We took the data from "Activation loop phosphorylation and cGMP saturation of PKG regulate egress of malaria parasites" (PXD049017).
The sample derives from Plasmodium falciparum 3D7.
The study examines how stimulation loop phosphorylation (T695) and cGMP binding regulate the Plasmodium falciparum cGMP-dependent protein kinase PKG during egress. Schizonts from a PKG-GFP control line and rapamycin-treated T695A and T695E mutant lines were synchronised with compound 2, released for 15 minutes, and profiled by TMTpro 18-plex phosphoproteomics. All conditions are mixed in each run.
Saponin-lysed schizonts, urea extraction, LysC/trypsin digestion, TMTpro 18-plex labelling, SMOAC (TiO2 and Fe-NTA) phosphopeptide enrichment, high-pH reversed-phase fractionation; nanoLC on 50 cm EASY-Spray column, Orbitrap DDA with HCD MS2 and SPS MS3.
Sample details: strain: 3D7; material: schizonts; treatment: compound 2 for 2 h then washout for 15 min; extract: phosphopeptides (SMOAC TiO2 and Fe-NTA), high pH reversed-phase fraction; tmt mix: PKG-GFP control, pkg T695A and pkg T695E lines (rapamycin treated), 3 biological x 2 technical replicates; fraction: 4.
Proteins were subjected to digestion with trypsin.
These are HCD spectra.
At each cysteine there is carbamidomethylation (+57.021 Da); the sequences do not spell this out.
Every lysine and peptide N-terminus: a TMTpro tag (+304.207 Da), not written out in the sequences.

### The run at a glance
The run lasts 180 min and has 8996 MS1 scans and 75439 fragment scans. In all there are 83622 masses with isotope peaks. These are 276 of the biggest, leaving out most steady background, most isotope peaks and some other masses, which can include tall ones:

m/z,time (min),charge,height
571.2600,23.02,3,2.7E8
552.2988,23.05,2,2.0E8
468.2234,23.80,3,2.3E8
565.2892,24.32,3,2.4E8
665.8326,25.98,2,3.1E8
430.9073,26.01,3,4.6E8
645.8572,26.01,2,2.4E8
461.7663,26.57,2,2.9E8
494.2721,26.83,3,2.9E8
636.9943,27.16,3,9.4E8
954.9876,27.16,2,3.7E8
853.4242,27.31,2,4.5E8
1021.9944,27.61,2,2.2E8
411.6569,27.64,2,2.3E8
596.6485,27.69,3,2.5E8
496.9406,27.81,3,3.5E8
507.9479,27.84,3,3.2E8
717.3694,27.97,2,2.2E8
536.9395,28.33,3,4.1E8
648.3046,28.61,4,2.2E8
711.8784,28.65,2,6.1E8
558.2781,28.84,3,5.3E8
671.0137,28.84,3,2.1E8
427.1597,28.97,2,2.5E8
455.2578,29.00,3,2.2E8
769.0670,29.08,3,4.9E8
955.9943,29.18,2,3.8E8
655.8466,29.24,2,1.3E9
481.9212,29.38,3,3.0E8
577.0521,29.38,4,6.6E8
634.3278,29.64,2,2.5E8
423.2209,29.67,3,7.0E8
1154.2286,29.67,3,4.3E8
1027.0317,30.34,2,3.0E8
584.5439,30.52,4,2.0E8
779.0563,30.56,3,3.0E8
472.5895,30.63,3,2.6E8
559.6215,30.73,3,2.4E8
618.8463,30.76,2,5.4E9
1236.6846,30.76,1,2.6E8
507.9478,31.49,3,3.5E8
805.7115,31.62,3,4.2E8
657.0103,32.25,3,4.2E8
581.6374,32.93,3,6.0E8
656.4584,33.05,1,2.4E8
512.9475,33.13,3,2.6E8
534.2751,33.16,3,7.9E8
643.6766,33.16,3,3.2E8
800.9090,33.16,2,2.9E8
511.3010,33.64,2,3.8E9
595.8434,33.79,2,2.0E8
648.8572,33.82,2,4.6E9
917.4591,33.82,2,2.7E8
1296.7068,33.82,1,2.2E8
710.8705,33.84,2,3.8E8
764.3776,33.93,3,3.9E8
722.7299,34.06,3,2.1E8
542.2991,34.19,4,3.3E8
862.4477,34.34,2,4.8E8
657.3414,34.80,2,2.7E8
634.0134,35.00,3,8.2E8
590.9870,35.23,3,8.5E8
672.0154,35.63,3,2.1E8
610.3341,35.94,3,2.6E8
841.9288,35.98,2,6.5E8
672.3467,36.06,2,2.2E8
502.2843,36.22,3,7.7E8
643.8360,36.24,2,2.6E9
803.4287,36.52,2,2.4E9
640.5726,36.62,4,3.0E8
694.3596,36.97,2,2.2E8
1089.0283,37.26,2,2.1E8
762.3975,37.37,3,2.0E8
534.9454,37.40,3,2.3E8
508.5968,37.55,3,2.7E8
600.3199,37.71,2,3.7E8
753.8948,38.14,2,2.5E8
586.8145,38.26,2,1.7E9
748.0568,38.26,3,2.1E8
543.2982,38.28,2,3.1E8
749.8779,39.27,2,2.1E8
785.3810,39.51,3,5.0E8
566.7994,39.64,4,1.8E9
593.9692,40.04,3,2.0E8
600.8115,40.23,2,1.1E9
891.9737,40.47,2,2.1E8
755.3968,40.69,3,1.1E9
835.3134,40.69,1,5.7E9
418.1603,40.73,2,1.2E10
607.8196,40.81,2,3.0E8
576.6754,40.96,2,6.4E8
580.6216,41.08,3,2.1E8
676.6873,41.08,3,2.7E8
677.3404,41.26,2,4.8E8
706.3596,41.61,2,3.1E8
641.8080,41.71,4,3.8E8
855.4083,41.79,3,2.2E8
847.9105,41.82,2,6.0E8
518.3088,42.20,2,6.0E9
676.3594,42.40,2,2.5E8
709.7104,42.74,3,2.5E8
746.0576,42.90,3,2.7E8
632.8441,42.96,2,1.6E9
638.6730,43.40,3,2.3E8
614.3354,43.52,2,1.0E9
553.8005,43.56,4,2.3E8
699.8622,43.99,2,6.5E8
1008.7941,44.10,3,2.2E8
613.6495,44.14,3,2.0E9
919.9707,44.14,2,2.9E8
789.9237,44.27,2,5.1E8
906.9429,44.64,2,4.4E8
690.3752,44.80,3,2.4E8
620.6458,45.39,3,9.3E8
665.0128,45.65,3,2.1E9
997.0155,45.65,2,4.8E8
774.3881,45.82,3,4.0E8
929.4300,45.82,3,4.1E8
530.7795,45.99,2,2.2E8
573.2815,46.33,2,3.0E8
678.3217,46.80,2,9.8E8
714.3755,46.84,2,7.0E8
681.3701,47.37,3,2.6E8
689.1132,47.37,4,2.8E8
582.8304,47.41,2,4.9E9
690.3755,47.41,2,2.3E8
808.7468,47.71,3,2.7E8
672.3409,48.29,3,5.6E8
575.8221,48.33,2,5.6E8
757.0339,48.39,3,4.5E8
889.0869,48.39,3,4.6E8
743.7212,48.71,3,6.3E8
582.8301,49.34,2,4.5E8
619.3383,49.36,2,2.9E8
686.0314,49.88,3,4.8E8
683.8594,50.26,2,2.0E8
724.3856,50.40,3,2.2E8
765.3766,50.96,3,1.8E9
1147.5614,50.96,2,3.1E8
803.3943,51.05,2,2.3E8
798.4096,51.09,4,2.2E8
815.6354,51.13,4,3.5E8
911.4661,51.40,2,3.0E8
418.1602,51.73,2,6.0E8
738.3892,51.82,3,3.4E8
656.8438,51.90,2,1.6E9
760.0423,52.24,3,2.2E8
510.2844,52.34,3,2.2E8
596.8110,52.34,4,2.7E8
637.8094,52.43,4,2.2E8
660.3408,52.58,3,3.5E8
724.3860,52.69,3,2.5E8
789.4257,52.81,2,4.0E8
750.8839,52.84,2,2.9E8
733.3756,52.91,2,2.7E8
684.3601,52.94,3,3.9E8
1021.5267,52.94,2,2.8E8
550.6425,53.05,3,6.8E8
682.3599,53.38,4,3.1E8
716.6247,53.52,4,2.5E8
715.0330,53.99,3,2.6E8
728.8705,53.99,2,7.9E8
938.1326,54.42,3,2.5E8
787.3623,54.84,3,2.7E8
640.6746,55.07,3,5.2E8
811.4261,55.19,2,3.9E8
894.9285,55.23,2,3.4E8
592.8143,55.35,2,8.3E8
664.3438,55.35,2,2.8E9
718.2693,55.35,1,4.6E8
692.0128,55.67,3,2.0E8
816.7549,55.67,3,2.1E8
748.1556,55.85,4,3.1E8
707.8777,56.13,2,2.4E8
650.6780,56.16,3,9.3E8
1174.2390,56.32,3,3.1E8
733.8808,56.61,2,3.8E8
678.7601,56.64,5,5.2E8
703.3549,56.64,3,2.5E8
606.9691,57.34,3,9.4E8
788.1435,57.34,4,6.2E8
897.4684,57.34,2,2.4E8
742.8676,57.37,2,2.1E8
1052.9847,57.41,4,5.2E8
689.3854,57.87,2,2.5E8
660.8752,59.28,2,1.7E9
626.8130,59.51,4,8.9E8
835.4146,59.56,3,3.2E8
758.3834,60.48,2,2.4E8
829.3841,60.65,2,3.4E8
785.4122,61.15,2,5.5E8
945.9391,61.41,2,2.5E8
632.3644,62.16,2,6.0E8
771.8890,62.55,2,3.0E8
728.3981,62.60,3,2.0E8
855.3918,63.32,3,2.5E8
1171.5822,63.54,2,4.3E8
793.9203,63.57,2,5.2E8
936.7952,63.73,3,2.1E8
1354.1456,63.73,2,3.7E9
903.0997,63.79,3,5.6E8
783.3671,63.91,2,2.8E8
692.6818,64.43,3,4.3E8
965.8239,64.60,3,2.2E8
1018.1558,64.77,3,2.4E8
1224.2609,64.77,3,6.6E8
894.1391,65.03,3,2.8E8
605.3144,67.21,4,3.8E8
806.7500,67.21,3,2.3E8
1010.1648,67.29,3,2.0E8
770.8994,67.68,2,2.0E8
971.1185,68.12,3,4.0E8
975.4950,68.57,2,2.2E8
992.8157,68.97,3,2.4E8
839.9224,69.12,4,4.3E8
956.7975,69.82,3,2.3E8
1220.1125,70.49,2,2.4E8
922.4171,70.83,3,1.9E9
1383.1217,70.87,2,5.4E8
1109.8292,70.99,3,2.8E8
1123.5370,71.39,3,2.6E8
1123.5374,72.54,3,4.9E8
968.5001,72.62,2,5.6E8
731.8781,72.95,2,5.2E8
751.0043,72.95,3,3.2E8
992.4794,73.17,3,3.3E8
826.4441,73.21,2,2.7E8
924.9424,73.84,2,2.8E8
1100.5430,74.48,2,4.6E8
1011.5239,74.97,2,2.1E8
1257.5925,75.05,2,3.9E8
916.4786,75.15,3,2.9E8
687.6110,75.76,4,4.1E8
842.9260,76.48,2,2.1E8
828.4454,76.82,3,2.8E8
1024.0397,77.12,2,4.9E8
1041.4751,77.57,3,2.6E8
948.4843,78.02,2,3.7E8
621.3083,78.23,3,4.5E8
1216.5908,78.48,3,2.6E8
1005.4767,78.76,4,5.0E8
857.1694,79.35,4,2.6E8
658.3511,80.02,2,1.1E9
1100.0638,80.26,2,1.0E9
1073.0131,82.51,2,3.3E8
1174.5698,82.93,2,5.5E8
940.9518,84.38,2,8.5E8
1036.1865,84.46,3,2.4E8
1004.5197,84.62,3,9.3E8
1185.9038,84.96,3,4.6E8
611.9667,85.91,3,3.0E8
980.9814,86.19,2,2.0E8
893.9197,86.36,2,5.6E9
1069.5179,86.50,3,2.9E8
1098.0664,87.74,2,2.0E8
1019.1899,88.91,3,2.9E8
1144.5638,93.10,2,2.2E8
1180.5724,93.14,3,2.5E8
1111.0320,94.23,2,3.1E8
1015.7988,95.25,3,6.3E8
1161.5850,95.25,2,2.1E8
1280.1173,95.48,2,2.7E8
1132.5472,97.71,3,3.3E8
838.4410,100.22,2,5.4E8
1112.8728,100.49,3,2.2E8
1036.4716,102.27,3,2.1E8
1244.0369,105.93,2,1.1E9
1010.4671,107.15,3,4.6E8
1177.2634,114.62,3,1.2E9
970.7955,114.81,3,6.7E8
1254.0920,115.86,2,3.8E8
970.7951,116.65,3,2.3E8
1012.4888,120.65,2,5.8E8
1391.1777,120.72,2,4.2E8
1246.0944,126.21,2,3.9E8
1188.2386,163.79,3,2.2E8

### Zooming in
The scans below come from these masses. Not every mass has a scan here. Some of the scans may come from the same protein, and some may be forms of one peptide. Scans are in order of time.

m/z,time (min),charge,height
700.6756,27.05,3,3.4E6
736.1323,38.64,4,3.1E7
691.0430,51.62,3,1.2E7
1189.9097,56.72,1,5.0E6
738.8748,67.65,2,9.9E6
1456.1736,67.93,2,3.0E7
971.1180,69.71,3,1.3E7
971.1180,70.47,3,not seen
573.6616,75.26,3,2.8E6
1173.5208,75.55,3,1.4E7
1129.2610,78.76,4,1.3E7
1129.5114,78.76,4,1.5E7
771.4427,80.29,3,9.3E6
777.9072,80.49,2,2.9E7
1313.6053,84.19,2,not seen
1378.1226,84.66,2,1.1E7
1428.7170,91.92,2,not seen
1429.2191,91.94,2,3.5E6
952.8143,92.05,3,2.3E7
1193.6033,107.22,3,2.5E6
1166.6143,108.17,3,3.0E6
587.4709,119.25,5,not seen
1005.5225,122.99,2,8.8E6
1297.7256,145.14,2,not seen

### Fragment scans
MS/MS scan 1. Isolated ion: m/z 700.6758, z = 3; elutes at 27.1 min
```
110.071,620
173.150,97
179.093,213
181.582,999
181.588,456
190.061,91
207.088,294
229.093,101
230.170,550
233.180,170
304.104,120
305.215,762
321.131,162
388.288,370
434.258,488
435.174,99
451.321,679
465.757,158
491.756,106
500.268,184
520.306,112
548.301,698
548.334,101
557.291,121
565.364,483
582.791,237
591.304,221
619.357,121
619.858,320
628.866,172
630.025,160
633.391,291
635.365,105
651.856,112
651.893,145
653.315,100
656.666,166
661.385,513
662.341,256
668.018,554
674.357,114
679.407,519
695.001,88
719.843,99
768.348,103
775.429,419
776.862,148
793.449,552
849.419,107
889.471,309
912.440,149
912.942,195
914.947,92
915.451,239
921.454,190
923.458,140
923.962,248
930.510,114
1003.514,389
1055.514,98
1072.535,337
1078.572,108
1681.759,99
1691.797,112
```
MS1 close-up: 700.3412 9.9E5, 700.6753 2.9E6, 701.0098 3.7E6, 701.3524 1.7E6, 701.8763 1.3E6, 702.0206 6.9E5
Sequence: ENINNNS[Phospho]HNNNK
Probability: 99%
From: Polyadenylate-binding protein-interacting protein 1, putative (PF3D7_1107300, Q8IIS9)
Annotation:
immonium H: 110.071
int NN: 229.093
cleaved tag: 305.215
b1: 434.258
y1: 451.321
y5++: 465.757
y6-H3PO4++: 500.268
a2: 520.306
b2: 548.301
y2-NH3: 548.334
y7-H3PO4++: 557.291
y2: 565.364
a3: 633.391
b3: 661.385
precursor-H3PO4+++: 668.018
y3: 679.407
precursor-NH3+++: 695.001
y10-NH3++: 768.348
b4: 775.429
y10++: 776.862
y4: 793.449
b5: 889.471
y5: 930.510
b6: 1003.514
b7-H3PO4: 1072.535

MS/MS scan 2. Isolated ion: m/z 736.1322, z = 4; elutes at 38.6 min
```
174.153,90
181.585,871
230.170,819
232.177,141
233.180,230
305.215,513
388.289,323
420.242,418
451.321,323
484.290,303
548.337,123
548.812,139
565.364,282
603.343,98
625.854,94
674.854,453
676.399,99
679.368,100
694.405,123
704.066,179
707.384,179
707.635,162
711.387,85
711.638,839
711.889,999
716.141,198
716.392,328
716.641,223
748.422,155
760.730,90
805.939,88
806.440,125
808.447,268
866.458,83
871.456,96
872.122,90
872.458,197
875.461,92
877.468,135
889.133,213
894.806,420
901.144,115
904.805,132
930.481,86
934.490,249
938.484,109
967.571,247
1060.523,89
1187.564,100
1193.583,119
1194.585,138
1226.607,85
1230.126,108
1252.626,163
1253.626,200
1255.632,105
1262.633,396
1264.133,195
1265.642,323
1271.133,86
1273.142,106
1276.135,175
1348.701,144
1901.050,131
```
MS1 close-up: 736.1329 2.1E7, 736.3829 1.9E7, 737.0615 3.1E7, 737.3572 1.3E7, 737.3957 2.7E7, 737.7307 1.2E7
Sequence: DKDEHDEKGS[Phospho]NENK
Probability: 99%
From: Polyadenylate-binding protein-interacting protein 1, putative (PF3D7_1107300, Q8IIS9)
Annotation:
cleaved tag: 305.215
b1: 420.242
y1: 451.321
b3++: 484.290
y2-NH3: 548.337
b4++: 548.812
y2: 565.364
b6++: 674.854
y3-H2O: 676.399
y3: 694.405
precursor-H3PO4++++: 711.638
precursor-H3PO4++++ iso1: 711.889
y8-H3PO4++: 748.422
y9-H3PO4++: 805.939
y9-H3PO4++ iso1: 806.440
y4: 808.447
y5-H3PO4: 877.468
y6-H3PO4: 934.490
b3: 967.571
y13-H2O++: 1252.626
b6: 1348.701

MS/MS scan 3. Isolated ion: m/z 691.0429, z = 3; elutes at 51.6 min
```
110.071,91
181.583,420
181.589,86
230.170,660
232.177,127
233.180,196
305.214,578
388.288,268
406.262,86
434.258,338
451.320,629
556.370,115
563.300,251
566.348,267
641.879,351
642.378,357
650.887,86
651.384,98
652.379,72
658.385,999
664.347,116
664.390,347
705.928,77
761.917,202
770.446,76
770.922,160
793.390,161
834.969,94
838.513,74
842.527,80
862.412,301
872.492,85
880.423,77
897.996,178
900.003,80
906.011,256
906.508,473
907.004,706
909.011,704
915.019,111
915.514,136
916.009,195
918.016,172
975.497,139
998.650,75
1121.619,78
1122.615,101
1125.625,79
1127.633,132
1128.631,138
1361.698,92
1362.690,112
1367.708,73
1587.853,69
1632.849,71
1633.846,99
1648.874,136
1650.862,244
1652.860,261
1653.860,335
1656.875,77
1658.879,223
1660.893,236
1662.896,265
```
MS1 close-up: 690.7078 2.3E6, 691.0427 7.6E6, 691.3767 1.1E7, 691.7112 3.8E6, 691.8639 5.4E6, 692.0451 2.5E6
Sequence: EETES[Phospho]IKDK
Probability: 99%
From: Circumsporozoite protein (PF3D7_0220000, O96275)
Annotation:
cleaved tag: 305.214
a1: 406.262
b1: 434.258
y1: 451.320
y4++: 556.370
b2: 563.300
y2: 566.348
precursor-H3PO4+++: 658.385
b3: 664.347
y7-H3PO4++: 705.928
b8-H3PO4++: 761.917
y8-H3PO4++: 770.446
b4: 793.390
b5-H3PO4: 862.412
b6-H3PO4: 975.497
y3: 998.650

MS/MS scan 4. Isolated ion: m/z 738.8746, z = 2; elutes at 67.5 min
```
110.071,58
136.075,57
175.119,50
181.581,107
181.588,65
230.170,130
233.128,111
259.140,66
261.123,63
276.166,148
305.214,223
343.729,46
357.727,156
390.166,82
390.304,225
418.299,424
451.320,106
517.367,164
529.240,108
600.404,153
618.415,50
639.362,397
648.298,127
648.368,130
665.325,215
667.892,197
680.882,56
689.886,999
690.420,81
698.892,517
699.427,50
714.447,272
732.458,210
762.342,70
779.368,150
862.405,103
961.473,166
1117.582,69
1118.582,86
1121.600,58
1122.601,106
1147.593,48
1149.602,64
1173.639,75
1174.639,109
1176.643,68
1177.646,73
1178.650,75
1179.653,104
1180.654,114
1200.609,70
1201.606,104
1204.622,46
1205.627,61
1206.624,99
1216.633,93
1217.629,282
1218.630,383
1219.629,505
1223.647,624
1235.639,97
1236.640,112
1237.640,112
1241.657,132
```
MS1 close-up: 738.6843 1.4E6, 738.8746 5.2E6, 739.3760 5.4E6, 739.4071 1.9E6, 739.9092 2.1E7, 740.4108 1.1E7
Sequence: IVT[Phospho]NPYERT
Probability: 99%
From: Polyadenylate-binding protein 2, putative (PF3D7_0923900, Q8I2R8)
Annotation:
immonium Y: 136.075
y2-NH3: 259.140
y2: 276.166
cleaved tag: 305.214
int PYE: 390.166
a1: 390.304
b1: 418.299
b2: 517.367
b3-H3PO4: 600.404
y5-NH3: 648.298
y5: 665.325
precursor-H3PO4++: 689.886
b4-H3PO4: 714.447
y6-NH3: 762.342
y6: 779.368
y7-H3PO4: 862.405
y8-H3PO4: 961.473

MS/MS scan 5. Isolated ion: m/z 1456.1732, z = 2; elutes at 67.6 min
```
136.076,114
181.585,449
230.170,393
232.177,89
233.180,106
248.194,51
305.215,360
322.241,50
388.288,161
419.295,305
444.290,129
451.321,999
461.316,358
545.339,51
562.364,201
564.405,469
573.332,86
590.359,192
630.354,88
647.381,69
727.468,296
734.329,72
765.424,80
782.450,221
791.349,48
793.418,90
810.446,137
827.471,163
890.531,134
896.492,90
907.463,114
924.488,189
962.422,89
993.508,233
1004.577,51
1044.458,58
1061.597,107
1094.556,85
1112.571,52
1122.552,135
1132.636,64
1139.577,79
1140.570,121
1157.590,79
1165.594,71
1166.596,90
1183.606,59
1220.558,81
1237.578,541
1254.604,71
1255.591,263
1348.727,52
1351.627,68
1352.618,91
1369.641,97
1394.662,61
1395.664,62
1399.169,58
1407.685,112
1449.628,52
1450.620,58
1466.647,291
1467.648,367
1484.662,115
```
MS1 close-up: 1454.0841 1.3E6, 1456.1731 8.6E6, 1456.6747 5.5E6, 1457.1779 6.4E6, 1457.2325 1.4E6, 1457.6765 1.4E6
Sequence: REGYNSEDNDNT[Phospho]AGNYYLK
Probability: 99%
From: Polyadenylate-binding protein-interacting protein 1, putative (PF3D7_1107300, Q8IIS9)
Annotation:
immonium Y: 136.076
cleaved tag: 305.215
y1: 451.321
b1: 461.316
a2: 562.364
y2: 564.405
b2-NH3: 573.332
b2: 590.359
b3-NH3: 630.354
b3: 647.381
y3: 727.468
a4: 782.450
b11-NH3++: 791.349
b4-NH3: 793.418
b4: 810.446
y4: 890.531
a5: 896.492
b5-NH3: 907.463
b5: 924.488
b15-H3PO4++: 962.422
b6-H2O: 993.508
y5: 1004.577
y6: 1061.597
a7: 1112.571
b7-H2O: 1122.552
y7: 1132.636
b7: 1140.570
b8-H2O: 1237.578
b8: 1255.591
b9-H2O: 1351.627
b9-NH3: 1352.618
b9: 1369.641
b10-H2O: 1466.647
b10-H2O iso1: 1467.648
b10: 1484.662

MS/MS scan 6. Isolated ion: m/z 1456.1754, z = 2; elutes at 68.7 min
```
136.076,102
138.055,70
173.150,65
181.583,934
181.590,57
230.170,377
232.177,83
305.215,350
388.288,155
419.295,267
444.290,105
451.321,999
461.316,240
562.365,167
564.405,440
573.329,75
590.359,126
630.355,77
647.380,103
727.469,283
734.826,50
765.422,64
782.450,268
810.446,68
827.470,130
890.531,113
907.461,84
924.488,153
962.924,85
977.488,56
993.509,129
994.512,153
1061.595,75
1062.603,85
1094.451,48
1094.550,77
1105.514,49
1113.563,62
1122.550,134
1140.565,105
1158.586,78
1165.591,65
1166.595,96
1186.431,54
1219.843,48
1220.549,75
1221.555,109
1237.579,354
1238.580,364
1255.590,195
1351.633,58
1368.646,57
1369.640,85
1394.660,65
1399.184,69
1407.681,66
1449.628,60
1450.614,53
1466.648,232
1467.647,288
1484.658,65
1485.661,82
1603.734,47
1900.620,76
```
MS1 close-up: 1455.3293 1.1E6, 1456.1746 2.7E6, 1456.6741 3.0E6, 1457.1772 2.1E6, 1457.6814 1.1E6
The same precursor as scan 5. The peaks in common include scan 5's b8, b9, b10, y1, y2, y3, y4 and y6.
Sequence: REGYNSEDNDNT[Phospho]AGNYYLK
Probability: 99%
From: Polyadenylate-binding protein-interacting protein 1, putative (PF3D7_1107300, Q8IIS9)
Annotation:
immonium Y: 136.076
cleaved tag: 305.215
y1: 451.321
b1: 461.316
a2: 562.365
y2: 564.405
b2-NH3: 573.329
b2: 590.359
b3-NH3: 630.355
b3: 647.380
y3: 727.469
a4: 782.450
b4: 810.446
y4: 890.531
b5-NH3: 907.461
b5: 924.488
b6-H2O: 993.509
b6-H2O iso1: 994.512
y6: 1061.595
y6 iso1: 1062.603
b7-H2O: 1122.550
b7: 1140.565
b8-H2O: 1237.579
b8-H2O iso1: 1238.580
b8: 1255.590
b9-H2O: 1351.633
b9: 1369.640
b10-H2O: 1466.648
b10-H2O iso1: 1467.647
b10: 1484.658
b10 iso1: 1485.661

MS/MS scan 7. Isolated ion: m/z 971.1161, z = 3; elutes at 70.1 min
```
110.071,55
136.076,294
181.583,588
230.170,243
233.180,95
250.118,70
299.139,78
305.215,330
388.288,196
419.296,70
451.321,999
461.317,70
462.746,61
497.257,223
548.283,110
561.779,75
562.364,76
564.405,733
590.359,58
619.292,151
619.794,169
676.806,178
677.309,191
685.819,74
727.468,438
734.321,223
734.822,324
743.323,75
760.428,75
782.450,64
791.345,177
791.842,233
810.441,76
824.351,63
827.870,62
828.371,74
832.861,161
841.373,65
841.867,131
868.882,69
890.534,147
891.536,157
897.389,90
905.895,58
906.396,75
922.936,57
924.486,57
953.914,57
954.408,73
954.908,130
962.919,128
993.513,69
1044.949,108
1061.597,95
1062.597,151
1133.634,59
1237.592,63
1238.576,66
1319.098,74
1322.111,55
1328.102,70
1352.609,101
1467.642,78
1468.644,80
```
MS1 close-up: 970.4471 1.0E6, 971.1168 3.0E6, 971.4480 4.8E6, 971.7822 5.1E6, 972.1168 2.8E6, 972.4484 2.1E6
The same neutral mass as scan 5, at another charge, but 2 min later. A modification may sit on another residue here, which would move the fragments between the two sites. Recurring here: that scan's b2, b4, b5, y1, y2, y3, y4 and y6.
Sequence: REGYNS[Phospho]EDNDNTAGNYYLK
Probability: 99%
From: Polyadenylate-binding protein-interacting protein 1, putative (PF3D7_1107300, Q8IIS9)
Annotation:
immonium Y: 136.076
cleaved tag: 305.215
y1: 451.321
b1: 461.317
b5++: 462.746
b6-H3PO4++: 497.257
b7-H3PO4++: 561.779
a2: 562.364
y2: 564.405
b2: 590.359
b8-H3PO4++: 619.292
b8-H3PO4++ iso1: 619.794
y3: 727.468
a4: 782.450
b4: 810.441
b12-H3PO4++: 841.373
y4: 890.534
y4 iso1: 891.536
b5: 924.486
b6-H3PO4: 993.513
y6: 1061.597

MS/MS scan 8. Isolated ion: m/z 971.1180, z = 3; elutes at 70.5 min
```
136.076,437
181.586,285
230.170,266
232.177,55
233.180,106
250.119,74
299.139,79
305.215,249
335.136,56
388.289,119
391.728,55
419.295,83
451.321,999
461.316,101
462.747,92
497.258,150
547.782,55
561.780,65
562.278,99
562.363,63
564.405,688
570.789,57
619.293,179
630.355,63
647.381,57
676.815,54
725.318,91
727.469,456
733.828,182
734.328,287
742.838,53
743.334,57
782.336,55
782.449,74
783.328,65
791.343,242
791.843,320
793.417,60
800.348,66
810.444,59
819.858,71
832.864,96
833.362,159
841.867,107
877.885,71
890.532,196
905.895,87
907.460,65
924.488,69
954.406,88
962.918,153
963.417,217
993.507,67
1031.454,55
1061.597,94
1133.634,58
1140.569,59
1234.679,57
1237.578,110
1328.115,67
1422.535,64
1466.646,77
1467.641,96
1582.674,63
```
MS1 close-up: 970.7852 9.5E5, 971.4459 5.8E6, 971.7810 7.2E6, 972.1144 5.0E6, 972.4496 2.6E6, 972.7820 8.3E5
The same neutral mass as scan 5, in a different charge state, but 3 min later. A modification may sit on another residue here, which would move the fragments between the two sites. Shared peaks include scan 5's b3, b4, b5, y1, y2, y3, y4 and y6.
Sequence: REGYNS[Phospho]EDNDNTAGNYYLK
Probability: 99%
From: Polyadenylate-binding protein-interacting protein 1, putative (PF3D7_1107300, Q8IIS9)
Annotation:
immonium Y: 136.076
cleaved tag: 305.215
int GYN: 335.136
y1: 451.321
b1: 461.316
b5++: 462.747
b6-H3PO4++: 497.258
b7-H3PO4++: 561.780
a2: 562.363
y2: 564.405
b8-H3PO4++: 619.293
b3-NH3: 630.355
b3: 647.381
y3: 727.469
b10-H3PO4++: 733.828
b10-H3PO4++ iso1: 734.328
a4: 782.449
b4-NH3: 793.417
b4: 810.444
y4: 890.532
b5-NH3: 907.460
b5: 924.488
b6-H3PO4: 993.507
y6: 1061.597
b8-H3PO4: 1237.578
b10-H3PO4: 1466.646
b10-H3PO4 iso1: 1467.641

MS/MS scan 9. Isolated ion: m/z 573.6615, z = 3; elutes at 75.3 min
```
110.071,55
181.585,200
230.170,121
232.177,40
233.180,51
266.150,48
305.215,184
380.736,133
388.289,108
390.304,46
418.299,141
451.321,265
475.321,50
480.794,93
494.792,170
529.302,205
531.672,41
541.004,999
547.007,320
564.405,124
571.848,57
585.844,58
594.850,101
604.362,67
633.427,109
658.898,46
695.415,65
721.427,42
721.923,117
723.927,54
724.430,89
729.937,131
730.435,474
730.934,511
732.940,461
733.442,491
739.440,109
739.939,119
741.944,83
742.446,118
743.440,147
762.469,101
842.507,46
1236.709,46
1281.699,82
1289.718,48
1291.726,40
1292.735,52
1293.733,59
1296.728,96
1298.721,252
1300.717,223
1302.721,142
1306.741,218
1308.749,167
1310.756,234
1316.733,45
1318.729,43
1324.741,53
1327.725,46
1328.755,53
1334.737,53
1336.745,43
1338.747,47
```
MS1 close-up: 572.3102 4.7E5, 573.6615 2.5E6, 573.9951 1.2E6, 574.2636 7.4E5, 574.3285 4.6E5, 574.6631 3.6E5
Sequence: LGERVES[Phospho]LK
Probability: 99%
From: Circumsporozoite protein (PF3D7_0220000, O96275)
Annotation:
cleaved tag: 305.215
b4++: 380.736
a1: 390.304
b1: 418.299
y1: 451.321
b2: 475.321
b6++: 494.792
b7-H3PO4++: 529.302
precursor-H3PO4+++: 541.004
y2: 564.405
b8-H3PO4++: 585.844
b3: 604.362
y3-H3PO4: 633.427
b4-NH3: 743.440
y4-H3PO4: 762.469
b5-NH3: 842.507

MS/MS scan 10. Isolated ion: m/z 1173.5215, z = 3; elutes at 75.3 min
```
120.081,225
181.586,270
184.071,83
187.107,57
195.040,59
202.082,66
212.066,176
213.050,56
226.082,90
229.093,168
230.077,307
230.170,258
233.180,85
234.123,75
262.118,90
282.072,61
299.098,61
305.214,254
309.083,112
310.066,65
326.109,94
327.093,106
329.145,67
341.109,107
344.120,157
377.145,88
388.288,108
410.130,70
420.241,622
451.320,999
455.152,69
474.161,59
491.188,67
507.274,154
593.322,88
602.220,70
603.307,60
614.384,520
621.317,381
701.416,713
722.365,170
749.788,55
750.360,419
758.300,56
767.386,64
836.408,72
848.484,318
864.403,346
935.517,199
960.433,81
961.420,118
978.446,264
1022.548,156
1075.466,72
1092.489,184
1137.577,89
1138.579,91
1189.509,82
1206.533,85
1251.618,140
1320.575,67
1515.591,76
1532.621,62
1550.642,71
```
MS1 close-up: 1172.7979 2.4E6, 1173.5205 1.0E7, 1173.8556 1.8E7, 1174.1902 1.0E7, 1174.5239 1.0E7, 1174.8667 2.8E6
Sequence: DSNENNNNNNDVENDNFNDSSFSYK
Probability: 99%
From: Polyadenylate-binding protein-interacting protein 1, putative (PF3D7_1107300, Q8IIS9)
Annotation:
immonium F: 120.081
int SN-H2O: 184.071
int SN: 202.082
int NN: 229.093
int ND: 230.077
int NF-CO: 234.123
int NF: 262.118
cleaved tag: 305.214
int NDV: 329.145
int NND: 344.120
int DNF: 377.145
b1: 420.241
y1: 451.320
int NDNF: 491.188
b2: 507.274
a3: 593.322
b3-H2O: 603.307
y2: 614.384
b3: 621.317
y3: 701.416
a4: 722.365
b4: 750.360
a5: 836.408
y4: 848.484
b5: 864.403
y5: 935.517
b6-H2O: 960.433
b6-NH3: 961.420
b6: 978.446
y6: 1022.548
b7-NH3: 1075.466
b7: 1092.489
y7: 1137.577
y7 iso1: 1138.579
b8-NH3: 1189.509
b8: 1206.533
y8: 1251.618
b9: 1320.575
b11-NH3: 1532.621

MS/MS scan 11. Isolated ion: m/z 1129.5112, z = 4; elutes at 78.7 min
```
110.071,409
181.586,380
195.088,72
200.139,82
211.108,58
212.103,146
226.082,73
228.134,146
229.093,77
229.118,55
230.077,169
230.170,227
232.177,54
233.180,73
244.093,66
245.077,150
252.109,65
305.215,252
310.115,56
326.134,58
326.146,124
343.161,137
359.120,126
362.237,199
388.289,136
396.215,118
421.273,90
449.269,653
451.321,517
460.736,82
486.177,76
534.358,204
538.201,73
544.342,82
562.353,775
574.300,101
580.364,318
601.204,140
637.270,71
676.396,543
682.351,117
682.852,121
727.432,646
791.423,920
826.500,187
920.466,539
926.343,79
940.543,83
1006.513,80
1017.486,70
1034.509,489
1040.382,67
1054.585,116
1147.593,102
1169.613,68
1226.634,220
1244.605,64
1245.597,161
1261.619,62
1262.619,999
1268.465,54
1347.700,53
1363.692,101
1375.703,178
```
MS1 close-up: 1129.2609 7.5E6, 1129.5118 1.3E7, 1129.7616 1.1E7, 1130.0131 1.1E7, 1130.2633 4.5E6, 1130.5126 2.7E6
Sequence: GSINDENLDIPNNCDTS[Phospho]HNNNNNSIHGDNNVFEK via the M+1 peak
Probability: 40%
Other contenders: GSINDENLDIPNNCDTSHNNNNNS[Phospho]IHGDNNVFEK via the M+1 peak - 35%; GSINDENLDIPNNCDT[Phospho]SHNNNNNSIHGDNNVFEK via the M+1 peak - 15%
Too few site-determining ions to place the modification firmly.
From: Polyadenylate-binding protein-interacting protein 1, putative (PF3D7_1107300, Q8IIS9)
Annotation, taking the likeliest candidate:
immonium H: 110.071
int HG: 195.088
int IN-CO: 200.139
int PN: 212.103
int EN-H2O: 226.082
int IN: 228.134
int NN: 229.093
int LD: 229.118
int ND: 230.077
int EN: 244.093
int DE: 245.077
int HN: 252.109
cleaved tag: 305.215
int HGD: 310.115
int PNN: 326.146
int IND: 343.161
int NDE: 359.120
b1: 362.237
a2: 421.273
b2: 449.269
y1: 451.321
int PNNC: 486.177
a3: 534.358
b3-H2O: 544.342
b3: 562.353
y2: 580.364
int PNNCD: 601.204
b4: 676.396
y9++: 682.351
y9++ iso1: 682.852
y3: 727.432
b5: 791.423
y4: 826.500
b6: 920.466
y5: 940.543
a7: 1006.513
b7-NH3: 1017.486
b7: 1034.509
y6: 1054.585
b8: 1147.593
y7: 1169.613
y8: 1226.634
b9-H2O: 1244.605
b9-NH3: 1245.597
b9: 1262.619
y9: 1363.692
b10: 1375.703

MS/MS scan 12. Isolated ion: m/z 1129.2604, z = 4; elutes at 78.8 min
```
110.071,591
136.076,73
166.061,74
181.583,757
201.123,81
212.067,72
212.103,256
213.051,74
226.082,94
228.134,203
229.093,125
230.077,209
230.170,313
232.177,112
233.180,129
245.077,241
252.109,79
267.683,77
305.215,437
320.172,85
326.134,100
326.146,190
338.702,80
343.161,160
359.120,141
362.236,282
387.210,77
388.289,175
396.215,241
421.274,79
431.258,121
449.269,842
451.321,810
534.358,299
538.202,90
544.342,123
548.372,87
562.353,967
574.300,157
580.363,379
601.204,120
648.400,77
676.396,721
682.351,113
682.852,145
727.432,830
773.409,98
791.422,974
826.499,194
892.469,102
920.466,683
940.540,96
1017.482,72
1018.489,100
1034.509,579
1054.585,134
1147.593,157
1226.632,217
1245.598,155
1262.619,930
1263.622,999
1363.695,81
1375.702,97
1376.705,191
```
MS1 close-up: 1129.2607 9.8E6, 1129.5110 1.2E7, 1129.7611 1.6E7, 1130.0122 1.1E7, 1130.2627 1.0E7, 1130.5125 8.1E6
Sequence: GSINDENLDIPNNCDTSHNNNNNS[Phospho]IHGDNNVFEK
Probability: 45%
Other contenders: GSINDENLDIPNNCDTS[Phospho]HNNNNNSIHGDNNVFEK - 35%; GSINDENLDIPNNCDT[Phospho]SHNNNNNSIHGDNNVFEK - 15%
Too few site-determining ions to place the modification firmly.
From: Polyadenylate-binding protein-interacting protein 1, putative (PF3D7_1107300, Q8IIS9)
Annotation, taking the likeliest candidate:
immonium H: 110.071
int SI: 201.123
int PN: 212.103
int IN: 228.134
int NN: 229.093
int ND: 230.077
int DE: 245.077
int HN: 252.109
cleaved tag: 305.215
int PNN: 326.146
int IND: 343.161
int NDE: 359.120
b1: 362.236
a2: 421.274
b2-H2O: 431.258
b2: 449.269
y1: 451.321
a3: 534.358
b3-H2O: 544.342
b3: 562.353
y2: 580.363
int PNNCD: 601.204
a4: 648.400
b4: 676.396
y9++: 682.351
y9++ iso1: 682.852
y3: 727.432
b5-H2O: 773.409
b5: 791.422
y4: 826.499
a6: 892.469
b6: 920.466
y5: 940.540
b7-NH3: 1017.482
b7: 1034.509
y6: 1054.585
b8: 1147.593
y8: 1226.632
b9-NH3: 1245.598
b9: 1262.619
b9 iso1: 1263.622
y9: 1363.695
b10: 1375.702

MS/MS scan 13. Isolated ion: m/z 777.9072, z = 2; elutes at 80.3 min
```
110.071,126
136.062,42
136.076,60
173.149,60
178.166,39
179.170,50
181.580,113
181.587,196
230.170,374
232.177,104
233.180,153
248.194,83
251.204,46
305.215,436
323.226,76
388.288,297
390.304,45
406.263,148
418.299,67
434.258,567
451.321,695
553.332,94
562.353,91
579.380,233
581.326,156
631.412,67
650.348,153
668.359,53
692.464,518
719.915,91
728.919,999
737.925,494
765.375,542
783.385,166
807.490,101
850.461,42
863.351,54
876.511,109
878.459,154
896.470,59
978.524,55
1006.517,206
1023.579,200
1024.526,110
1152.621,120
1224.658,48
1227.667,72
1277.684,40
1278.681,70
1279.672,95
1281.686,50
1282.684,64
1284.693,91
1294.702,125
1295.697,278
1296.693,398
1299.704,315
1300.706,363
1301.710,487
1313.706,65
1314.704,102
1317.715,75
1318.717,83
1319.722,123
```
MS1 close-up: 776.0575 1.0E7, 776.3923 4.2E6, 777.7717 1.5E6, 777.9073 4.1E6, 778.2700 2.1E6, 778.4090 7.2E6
Sequence: EFS[Phospho]DLQK
Probability: 99%
From: Polyadenylate-binding protein 2, putative (PF3D7_0923900, Q8I2R8)
Annotation:
cleaved tag: 305.215
a1: 406.263
b1: 434.258
y1: 451.321
a2: 553.332
y2-NH3: 562.353
y2: 579.380
b2: 581.326
b3-H3PO4: 650.348
y3: 692.464
precursor-H3PO4++: 728.919
b4-H3PO4: 765.375
y4: 807.490
b4: 863.351
y5-H3PO4: 876.511
b5-H3PO4: 878.459
b6-H3PO4: 1006.517
y6-H3PO4: 1023.579

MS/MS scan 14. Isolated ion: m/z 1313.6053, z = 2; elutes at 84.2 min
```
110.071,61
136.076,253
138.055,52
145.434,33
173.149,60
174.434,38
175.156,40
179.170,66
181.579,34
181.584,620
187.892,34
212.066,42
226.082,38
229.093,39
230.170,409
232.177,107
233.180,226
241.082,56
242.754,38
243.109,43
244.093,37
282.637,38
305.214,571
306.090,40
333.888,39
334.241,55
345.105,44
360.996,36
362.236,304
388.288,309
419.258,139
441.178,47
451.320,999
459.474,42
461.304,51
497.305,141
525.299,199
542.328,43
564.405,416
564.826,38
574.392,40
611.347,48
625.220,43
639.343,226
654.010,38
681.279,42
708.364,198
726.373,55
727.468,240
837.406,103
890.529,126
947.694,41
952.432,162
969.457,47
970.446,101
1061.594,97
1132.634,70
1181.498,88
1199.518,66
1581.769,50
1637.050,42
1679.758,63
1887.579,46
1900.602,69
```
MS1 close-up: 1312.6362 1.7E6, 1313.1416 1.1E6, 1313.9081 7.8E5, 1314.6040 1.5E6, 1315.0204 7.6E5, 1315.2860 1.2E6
Relative to scan 7, this peptide measures about 285.13 Da lighter. Recurring here: scan 7's y1, y2, y3, y4 and y6. Moved by the same mass: scan 7's b4 to 525.299 (b2 here), b5 to 639.343 (b3 here).
Sequence: GYNSEDNDNT[Phospho]AGNYYLK
Probability: 70%
Other contenders: GYNS[Phospho]EDNDNTAGNYYLK - 30%
Too few site-determining ions to place the modification firmly.
From: Polyadenylate-binding protein-interacting protein 1, putative (PF3D7_1107300, Q8IIS9)
Annotation, taking the likeliest candidate:
immonium Y: 136.076
int AGN: 243.109
cleaved tag: 305.214
a1: 334.241
int DND: 345.105
b1: 362.236
int NYY: 441.178
y1: 451.320
a2: 497.305
b2: 525.299
y2: 564.405
a3: 611.347
b3: 639.343
b4-H2O: 708.364
b4: 726.373
y3: 727.468
b5-H2O: 837.406
y4: 890.529
b6-H2O: 952.432
b6: 970.446
y6: 1061.594
y7: 1132.634
b8-H2O: 1181.498
b8: 1199.518

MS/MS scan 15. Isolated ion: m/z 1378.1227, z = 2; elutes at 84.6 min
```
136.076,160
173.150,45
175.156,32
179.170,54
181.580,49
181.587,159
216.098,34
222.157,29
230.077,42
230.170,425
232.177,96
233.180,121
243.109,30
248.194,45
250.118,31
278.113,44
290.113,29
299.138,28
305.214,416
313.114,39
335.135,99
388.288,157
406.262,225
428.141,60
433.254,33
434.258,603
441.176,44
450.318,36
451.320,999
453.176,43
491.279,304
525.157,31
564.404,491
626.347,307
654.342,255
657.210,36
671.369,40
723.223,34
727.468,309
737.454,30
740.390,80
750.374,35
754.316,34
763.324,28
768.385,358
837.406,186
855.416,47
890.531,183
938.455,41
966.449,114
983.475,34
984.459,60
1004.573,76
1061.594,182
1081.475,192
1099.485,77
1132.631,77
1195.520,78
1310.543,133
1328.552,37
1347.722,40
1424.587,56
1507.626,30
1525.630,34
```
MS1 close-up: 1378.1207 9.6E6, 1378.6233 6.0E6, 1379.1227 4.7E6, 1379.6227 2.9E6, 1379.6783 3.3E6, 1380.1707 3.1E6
Against scan 7, the neutral mass is about 156.10 Da lighter. The peaks in common include that scan's y1, y2, y3, y4 and y6. Shifted by that mass: that scan's b2 to 434.258 (b1 here), b4 to 654.342 (b3 here), b5 to 768.385 (b4 here).
Sequence: EGYNS[Phospho]EDNDNTAGNYYLK
Probability: 70%
Other contenders: EGYNSEDNDNT[Phospho]AGNYYLK - 25%
Too few site-determining ions to place the modification firmly.
From: Polyadenylate-binding protein-interacting protein 1, putative (PF3D7_1107300, Q8IIS9)
Annotation, taking the likeliest candidate:
immonium Y: 136.076
int NT: 216.098
int DN: 230.077
int AGN: 243.109
int YN-CO: 250.118
int YN: 278.113
cleaved tag: 305.214
int GYN: 335.135
a1: 406.262
b1: 434.258
int NYY: 441.176
y1: 451.320
b2: 491.279
y2: 564.404
a3: 626.347
b3: 654.342
y3: 727.468
a4: 740.390
b4-H2O: 750.374
b4: 768.385
b5-H3PO4: 837.406
y4: 890.531
b6-H3PO4: 966.449
y5: 1004.573
y6: 1061.594
b7-H3PO4: 1081.475
y7: 1132.631
b8-H3PO4: 1195.520
b9-H3PO4: 1310.543
y9: 1347.722
b10-H3PO4: 1424.587
b11-H3PO4: 1525.630

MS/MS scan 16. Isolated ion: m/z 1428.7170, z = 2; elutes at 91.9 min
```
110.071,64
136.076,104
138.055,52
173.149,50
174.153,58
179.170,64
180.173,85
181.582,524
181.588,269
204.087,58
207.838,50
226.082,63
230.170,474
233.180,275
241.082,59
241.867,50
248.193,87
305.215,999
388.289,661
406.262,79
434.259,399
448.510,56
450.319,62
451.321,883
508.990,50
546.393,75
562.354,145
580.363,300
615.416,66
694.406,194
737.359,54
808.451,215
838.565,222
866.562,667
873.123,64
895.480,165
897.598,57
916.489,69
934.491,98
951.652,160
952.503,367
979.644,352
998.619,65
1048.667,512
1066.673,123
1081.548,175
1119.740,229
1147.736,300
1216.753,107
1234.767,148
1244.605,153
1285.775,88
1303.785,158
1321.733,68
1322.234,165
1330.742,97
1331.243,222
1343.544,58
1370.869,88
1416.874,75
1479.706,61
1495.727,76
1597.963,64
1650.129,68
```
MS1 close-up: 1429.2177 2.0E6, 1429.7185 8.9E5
Sequence: EKLSVS[Phospho]S[Phospho]IYEGSNNEK
Probability: 95%
From: Polyadenylate-binding protein-interacting protein 1, putative (PF3D7_1107300, Q8IIS9)
Annotation:
immonium Y: 136.076
cleaved tag: 305.215
a1: 406.262
b1: 434.259
y1: 451.321
int KL: 546.393
y2-H2O: 562.354
y2: 580.363
y3: 694.406
y4: 808.451
a2: 838.565
b2: 866.562
y5: 895.480
y6-H2O: 934.491
a3: 951.652
y6: 952.503
b3: 979.644
b4-H2O: 1048.667
b4: 1066.673
y7: 1081.548
b5-H2O: 1147.736
b6-H3PO4: 1234.767
y8: 1244.605

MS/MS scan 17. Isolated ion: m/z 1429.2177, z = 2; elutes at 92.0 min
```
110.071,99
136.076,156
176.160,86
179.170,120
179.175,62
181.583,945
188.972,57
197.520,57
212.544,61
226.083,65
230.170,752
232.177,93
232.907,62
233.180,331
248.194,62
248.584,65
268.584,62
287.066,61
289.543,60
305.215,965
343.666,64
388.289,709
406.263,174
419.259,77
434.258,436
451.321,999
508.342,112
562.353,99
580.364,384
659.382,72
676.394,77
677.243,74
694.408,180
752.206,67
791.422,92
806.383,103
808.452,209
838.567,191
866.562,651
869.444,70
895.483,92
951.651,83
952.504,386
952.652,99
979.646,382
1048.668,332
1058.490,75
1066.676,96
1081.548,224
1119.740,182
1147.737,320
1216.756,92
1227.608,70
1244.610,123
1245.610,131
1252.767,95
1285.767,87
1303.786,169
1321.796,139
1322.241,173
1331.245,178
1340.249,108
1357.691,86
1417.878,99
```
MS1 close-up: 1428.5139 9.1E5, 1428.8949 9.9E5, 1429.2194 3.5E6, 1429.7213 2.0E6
Sequence: EKLSVS[Phospho]S[Phospho]IYEGSNNEK via the M+1 peak
Probability: 90%
From: Polyadenylate-binding protein-interacting protein 1, putative (PF3D7_1107300, Q8IIS9)
Annotation:
immonium Y: 136.076
cleaved tag: 305.215
a1: 406.263
b1: 434.258
y1: 451.321
y2-H2O: 562.353
y2: 580.364
y3-H2O: 676.394
y3: 694.408
y4-NH3: 791.422
y4: 808.452
a2: 838.567
b2: 866.562
y5: 895.483
a3: 951.651
y6: 952.504
a3 iso1: 952.652
b3: 979.646
b4-H2O: 1048.668
b4: 1066.676
y7: 1081.548
b5-H2O: 1147.737
y8: 1244.610
y8 iso1: 1245.610
y9: 1357.691

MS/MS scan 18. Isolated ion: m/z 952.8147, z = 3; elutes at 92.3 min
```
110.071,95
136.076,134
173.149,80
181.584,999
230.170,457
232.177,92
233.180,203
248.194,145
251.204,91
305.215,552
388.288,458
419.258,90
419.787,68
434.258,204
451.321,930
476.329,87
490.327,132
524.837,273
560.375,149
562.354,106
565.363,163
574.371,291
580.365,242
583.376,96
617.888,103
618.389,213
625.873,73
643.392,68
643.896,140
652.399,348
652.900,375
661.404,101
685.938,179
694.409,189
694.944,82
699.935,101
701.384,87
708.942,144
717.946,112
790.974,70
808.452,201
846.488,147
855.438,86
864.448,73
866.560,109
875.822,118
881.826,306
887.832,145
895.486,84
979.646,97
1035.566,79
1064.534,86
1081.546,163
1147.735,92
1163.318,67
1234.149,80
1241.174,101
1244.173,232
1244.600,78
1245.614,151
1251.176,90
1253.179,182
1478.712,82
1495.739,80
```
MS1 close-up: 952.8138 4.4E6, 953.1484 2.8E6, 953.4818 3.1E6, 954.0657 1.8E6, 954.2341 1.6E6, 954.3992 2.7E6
Sequence: EKLS[Phospho]VSSIY[Phospho]EGSNNEK
Probability: 50%
Other contenders: EKLS[Phospho]VSS[Phospho]IYEGSNNEK - 40%
Too few site-determining ions to place the modification firmly.
From: Polyadenylate-binding protein-interacting protein 1, putative (PF3D7_1107300, Q8IIS9)
Annotation, taking the likeliest candidate:
immonium Y: 136.076
cleaved tag: 305.215
b1: 434.258
y1: 451.321
b3++: 490.327
b4-H3PO4++: 524.837
y2-H2O: 562.354
b5-H3PO4++: 574.371
y2: 580.365
b6-H3PO4++: 617.888
b7-H3PO4++: 661.404
y3: 694.409
b7-H2O++: 701.384
b8-H3PO4++: 717.946
y4: 808.452
b2: 866.560
y5: 895.486
b3: 979.646
y7: 1081.546
b5-H3PO4: 1147.735

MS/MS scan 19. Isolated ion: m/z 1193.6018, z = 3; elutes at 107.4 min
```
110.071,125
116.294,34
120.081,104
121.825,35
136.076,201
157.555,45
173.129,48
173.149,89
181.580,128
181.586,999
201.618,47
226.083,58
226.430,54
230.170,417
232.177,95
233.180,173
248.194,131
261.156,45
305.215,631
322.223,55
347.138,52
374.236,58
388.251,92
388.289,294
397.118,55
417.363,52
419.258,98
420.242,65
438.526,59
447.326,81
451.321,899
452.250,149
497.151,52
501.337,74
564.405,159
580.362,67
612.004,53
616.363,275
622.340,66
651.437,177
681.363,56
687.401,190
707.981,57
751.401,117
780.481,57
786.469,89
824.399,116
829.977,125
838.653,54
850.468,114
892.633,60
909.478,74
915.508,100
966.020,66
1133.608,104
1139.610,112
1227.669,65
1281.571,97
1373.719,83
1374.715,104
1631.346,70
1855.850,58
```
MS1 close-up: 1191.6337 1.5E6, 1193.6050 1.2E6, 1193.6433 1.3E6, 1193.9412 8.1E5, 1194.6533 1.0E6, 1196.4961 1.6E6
Sequence: M[Oxidation]IDAVEES[Phospho]IEISSDSKEETESIK via the M+1 peak
Probability: 60%
Other contenders: M[Oxidation]IDAVEESIEIS[Phospho]SDSKEETESIK via the M+1 peak - 15%; M[Oxidation]IDAVEESIEISS[Phospho]DSKEETESIK via the M+1 peak - 10%
Too few site-determining ions to place the modification firmly.
From: Circumsporozoite protein (PF3D7_0220000, O96275)
Annotation, taking the likeliest candidate:
cleaved tag: 305.215
y1: 451.321
b1: 452.250
b2-CH4SO: 501.337
y2: 564.405
b3-CH4SO: 616.363
y3: 651.437
b4-CH4SO: 687.401
b4: 751.401
y4: 780.481
y8++: 786.469
y9++: 829.977
b5: 850.468
b6-CH4SO: 915.508
y12-NH3++: 966.020
y7: 1139.610
b14-CH4SO: 1855.850

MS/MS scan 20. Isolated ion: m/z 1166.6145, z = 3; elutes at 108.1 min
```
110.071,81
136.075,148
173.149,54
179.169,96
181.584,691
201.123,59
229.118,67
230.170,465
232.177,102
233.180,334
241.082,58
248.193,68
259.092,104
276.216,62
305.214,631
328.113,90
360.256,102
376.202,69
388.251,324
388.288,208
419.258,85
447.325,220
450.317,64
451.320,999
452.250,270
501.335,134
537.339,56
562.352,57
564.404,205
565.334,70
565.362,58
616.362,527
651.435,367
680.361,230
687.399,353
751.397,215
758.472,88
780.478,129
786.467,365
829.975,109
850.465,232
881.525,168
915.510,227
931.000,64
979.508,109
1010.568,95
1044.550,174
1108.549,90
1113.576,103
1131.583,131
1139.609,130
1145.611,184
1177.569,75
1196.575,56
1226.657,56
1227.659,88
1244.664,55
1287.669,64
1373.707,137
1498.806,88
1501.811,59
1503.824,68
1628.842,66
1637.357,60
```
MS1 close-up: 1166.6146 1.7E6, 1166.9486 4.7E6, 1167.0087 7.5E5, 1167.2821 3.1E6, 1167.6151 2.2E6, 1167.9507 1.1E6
Sequence: M[Oxidation]IDAVEESIEISSDSKEETESIK
Probability: 99%
From: Circumsporozoite protein (PF3D7_0220000, O96275)
Annotation:
cleaved tag: 305.214
y1: 451.320
b1: 452.250
b2-CH4SO: 501.335
a2: 537.339
y2: 564.404
b2: 565.334
b3-CH4SO: 616.362
y3: 651.435
b3: 680.361
b4-CH4SO: 687.399
b4: 751.397
y4: 780.478
y8++: 786.467
y9++: 829.975
b5: 850.465
y5: 881.525
b6-CH4SO: 915.510
y11++: 931.000
b6: 979.508
y6: 1010.568
b7-CH4SO: 1044.550
b7: 1108.549
b8-CH4SO: 1131.583
y7: 1139.609
b8-H2O: 1177.569
b9-CH4SO: 1244.664
b10-CH4SO: 1373.707

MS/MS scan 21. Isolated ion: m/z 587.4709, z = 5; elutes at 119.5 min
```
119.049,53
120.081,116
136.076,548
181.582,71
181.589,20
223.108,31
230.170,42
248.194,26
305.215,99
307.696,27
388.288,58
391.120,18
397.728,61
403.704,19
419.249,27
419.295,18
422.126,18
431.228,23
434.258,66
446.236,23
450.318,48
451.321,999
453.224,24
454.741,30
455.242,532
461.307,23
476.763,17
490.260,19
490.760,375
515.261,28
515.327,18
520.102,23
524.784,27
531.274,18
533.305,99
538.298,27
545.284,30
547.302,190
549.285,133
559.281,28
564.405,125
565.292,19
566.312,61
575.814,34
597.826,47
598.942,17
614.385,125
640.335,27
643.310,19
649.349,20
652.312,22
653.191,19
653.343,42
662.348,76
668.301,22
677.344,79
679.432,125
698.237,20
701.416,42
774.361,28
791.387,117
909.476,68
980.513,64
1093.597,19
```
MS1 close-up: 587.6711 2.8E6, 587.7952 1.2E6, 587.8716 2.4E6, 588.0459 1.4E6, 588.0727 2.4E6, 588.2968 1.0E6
Sequence: not identified

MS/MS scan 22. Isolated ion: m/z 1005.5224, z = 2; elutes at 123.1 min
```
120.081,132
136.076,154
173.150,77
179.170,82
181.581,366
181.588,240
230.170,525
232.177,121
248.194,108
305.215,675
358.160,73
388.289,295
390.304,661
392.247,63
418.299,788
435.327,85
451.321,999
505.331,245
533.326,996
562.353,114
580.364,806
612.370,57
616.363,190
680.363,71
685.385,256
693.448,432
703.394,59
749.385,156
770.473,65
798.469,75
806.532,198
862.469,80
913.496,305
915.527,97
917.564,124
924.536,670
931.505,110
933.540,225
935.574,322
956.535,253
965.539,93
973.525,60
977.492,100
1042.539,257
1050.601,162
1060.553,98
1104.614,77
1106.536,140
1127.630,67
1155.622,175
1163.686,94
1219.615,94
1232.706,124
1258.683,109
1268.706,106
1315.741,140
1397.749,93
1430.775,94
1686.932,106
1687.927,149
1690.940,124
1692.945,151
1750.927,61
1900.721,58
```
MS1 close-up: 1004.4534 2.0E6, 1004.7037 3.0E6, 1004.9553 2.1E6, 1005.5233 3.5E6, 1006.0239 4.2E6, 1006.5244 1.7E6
Sequence: IDM[Oxidation]S[Phospho]LDELIEK
Probability: 99%
From: RNA-binding protein, putative (PF3D7_0929200, C0H570)
Annotation:
cleaved tag: 305.215
int LDE: 358.160
a1: 390.304
b1: 418.299
y1: 451.321
a2: 505.331
b2: 533.326
y2-H2O: 562.353
y2: 580.364
b3-CH4SO: 616.363
b3: 680.363
y3: 693.448
b4-H3PO4: 749.385
y4: 806.532
b5-H3PO4: 862.469
y5-H2O: 917.564
y5: 935.574
precursor-H3PO4++: 956.535
precursor-CH4SO++: 973.525
b6-H3PO4: 977.492
y6: 1050.601
b7-H3PO4: 1106.536
y7: 1163.686
b8-H3PO4: 1219.615
y8-H3PO4: 1232.706

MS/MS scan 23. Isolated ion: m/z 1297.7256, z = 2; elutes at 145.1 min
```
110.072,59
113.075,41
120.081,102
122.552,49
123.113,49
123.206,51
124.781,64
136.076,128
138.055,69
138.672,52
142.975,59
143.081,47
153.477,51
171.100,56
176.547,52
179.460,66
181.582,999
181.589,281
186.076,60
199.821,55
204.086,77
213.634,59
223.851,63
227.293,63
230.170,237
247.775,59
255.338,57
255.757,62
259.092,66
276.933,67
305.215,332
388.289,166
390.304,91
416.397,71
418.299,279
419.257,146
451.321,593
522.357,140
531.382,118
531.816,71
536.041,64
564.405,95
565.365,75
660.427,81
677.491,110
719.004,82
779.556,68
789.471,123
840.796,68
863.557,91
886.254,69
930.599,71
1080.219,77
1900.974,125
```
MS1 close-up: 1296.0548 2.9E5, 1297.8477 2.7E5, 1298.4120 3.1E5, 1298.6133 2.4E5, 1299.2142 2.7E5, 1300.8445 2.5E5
Sequence: LIEETQELNEVEADLIK
Probability: 95%
From: Circumsporozoite protein (PF3D7_0220000, O96275)
Annotation:
cleaved tag: 305.215
a1: 390.304
b1: 418.299
y1: 451.321
b2: 531.382
y2: 564.405
b3: 660.427
y3: 677.491
b4: 789.471
y5: 863.557

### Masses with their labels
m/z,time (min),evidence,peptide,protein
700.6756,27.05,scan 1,ENINNNS[Phospho]HNNNK,"Polyadenylate-binding protein-interacting protein 1, putative (Q8IIS9)"
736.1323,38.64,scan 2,DKDEHDEKGS[Phospho]NENK,"Polyadenylate-binding protein-interacting protein 1, putative (Q8IIS9)"
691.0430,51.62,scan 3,EETES[Phospho]IKDK,Circumsporozoite protein (O96275)
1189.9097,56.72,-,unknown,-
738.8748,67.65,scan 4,IVT[Phospho]NPYERT,"Polyadenylate-binding protein 2, putative (Q8I2R8)"
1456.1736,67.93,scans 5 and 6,REGYNSEDNDNT[Phospho]AGNYYLK,"Polyadenylate-binding protein-interacting protein 1, putative (Q8IIS9)"
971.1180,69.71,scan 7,REGYNS[Phospho]EDNDNTAGNYYLK,"Polyadenylate-binding protein-interacting protein 1, putative (Q8IIS9)"
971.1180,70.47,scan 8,REGYNS[Phospho]EDNDNTAGNYYLK,"Polyadenylate-binding protein-interacting protein 1, putative (Q8IIS9)"
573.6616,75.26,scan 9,LGERVES[Phospho]LK,Circumsporozoite protein (O96275)
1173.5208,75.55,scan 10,DSNENNNNNNDVENDNFNDSSFSYK,"Polyadenylate-binding protein-interacting protein 1, putative (Q8IIS9)"
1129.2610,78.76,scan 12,GSINDENLDIPNNCDTSHNNNNNS[Phospho]IHGDNNVFEK (site uncertain),"Polyadenylate-binding protein-interacting protein 1, putative (Q8IIS9)"
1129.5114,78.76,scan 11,GSINDENLDIPNNCDTS[Phospho]HNNNNNSIHGDNNVFEK via the M+1 peak (site uncertain),"Polyadenylate-binding protein-interacting protein 1, putative (Q8IIS9)"
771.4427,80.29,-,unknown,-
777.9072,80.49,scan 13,EFS[Phospho]DLQK,"Polyadenylate-binding protein 2, putative (Q8I2R8)"
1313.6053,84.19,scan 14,GYNSEDNDNT[Phospho]AGNYYLK (site uncertain),"Polyadenylate-binding protein-interacting protein 1, putative (Q8IIS9)"
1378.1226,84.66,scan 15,EGYNS[Phospho]EDNDNTAGNYYLK (site uncertain),"Polyadenylate-binding protein-interacting protein 1, putative (Q8IIS9)"
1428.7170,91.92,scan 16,EKLSVS[Phospho]S[Phospho]IYEGSNNEK,"Polyadenylate-binding protein-interacting protein 1, putative (Q8IIS9)"
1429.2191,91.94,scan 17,EKLSVS[Phospho]S[Phospho]IYEGSNNEK via the M+1 peak,"Polyadenylate-binding protein-interacting protein 1, putative (Q8IIS9)"
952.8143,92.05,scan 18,EKLS[Phospho]VSSIY[Phospho]EGSNNEK (site uncertain),"Polyadenylate-binding protein-interacting protein 1, putative (Q8IIS9)"
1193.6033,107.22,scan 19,M[Oxidation]IDAVEES[Phospho]IEISSDSKEETESIK via the M+1 peak (site uncertain),Circumsporozoite protein (O96275)
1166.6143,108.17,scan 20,M[Oxidation]IDAVEESIEISSDSKEETESIK,Circumsporozoite protein (O96275)
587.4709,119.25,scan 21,unknown,-
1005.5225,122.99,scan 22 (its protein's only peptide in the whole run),IDM[Oxidation]S[Phospho]LDELIEK,"RNA-binding protein, putative (C0H570) (rests on one peptide)"
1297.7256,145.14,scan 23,LIEETQELNEVEADLIK,Circumsporozoite protein (O96275)

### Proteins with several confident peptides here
- Scans 1, 2, 5, 6, 7, 8, 10, 11, 12, 14, 15, 16, 17 and 18: 8 peptides of Polyadenylate-binding protein-interacting protein 1, putative (PF3D7_1107300, Q8IIS9). These scans cover residues 114-147, 325-338, 1064-1082, 1161-1185, 1347-1358 and 1424-1439 of its 3334 residues.
- Scans 3, 9, 19, 20 and 23: 4 peptides of Circumsporozoite protein (PF3D7_0220000, O96275). These scans cover residues 940-964, 1011-1027 and 1230-1238 of its 1558 residues.
- Scans 4 and 13: 2 peptides of Polyadenylate-binding protein 2, putative (PF3D7_0923900, Q8I2R8). These scans cover residues 34-40 and 194-202 of its 202 residues.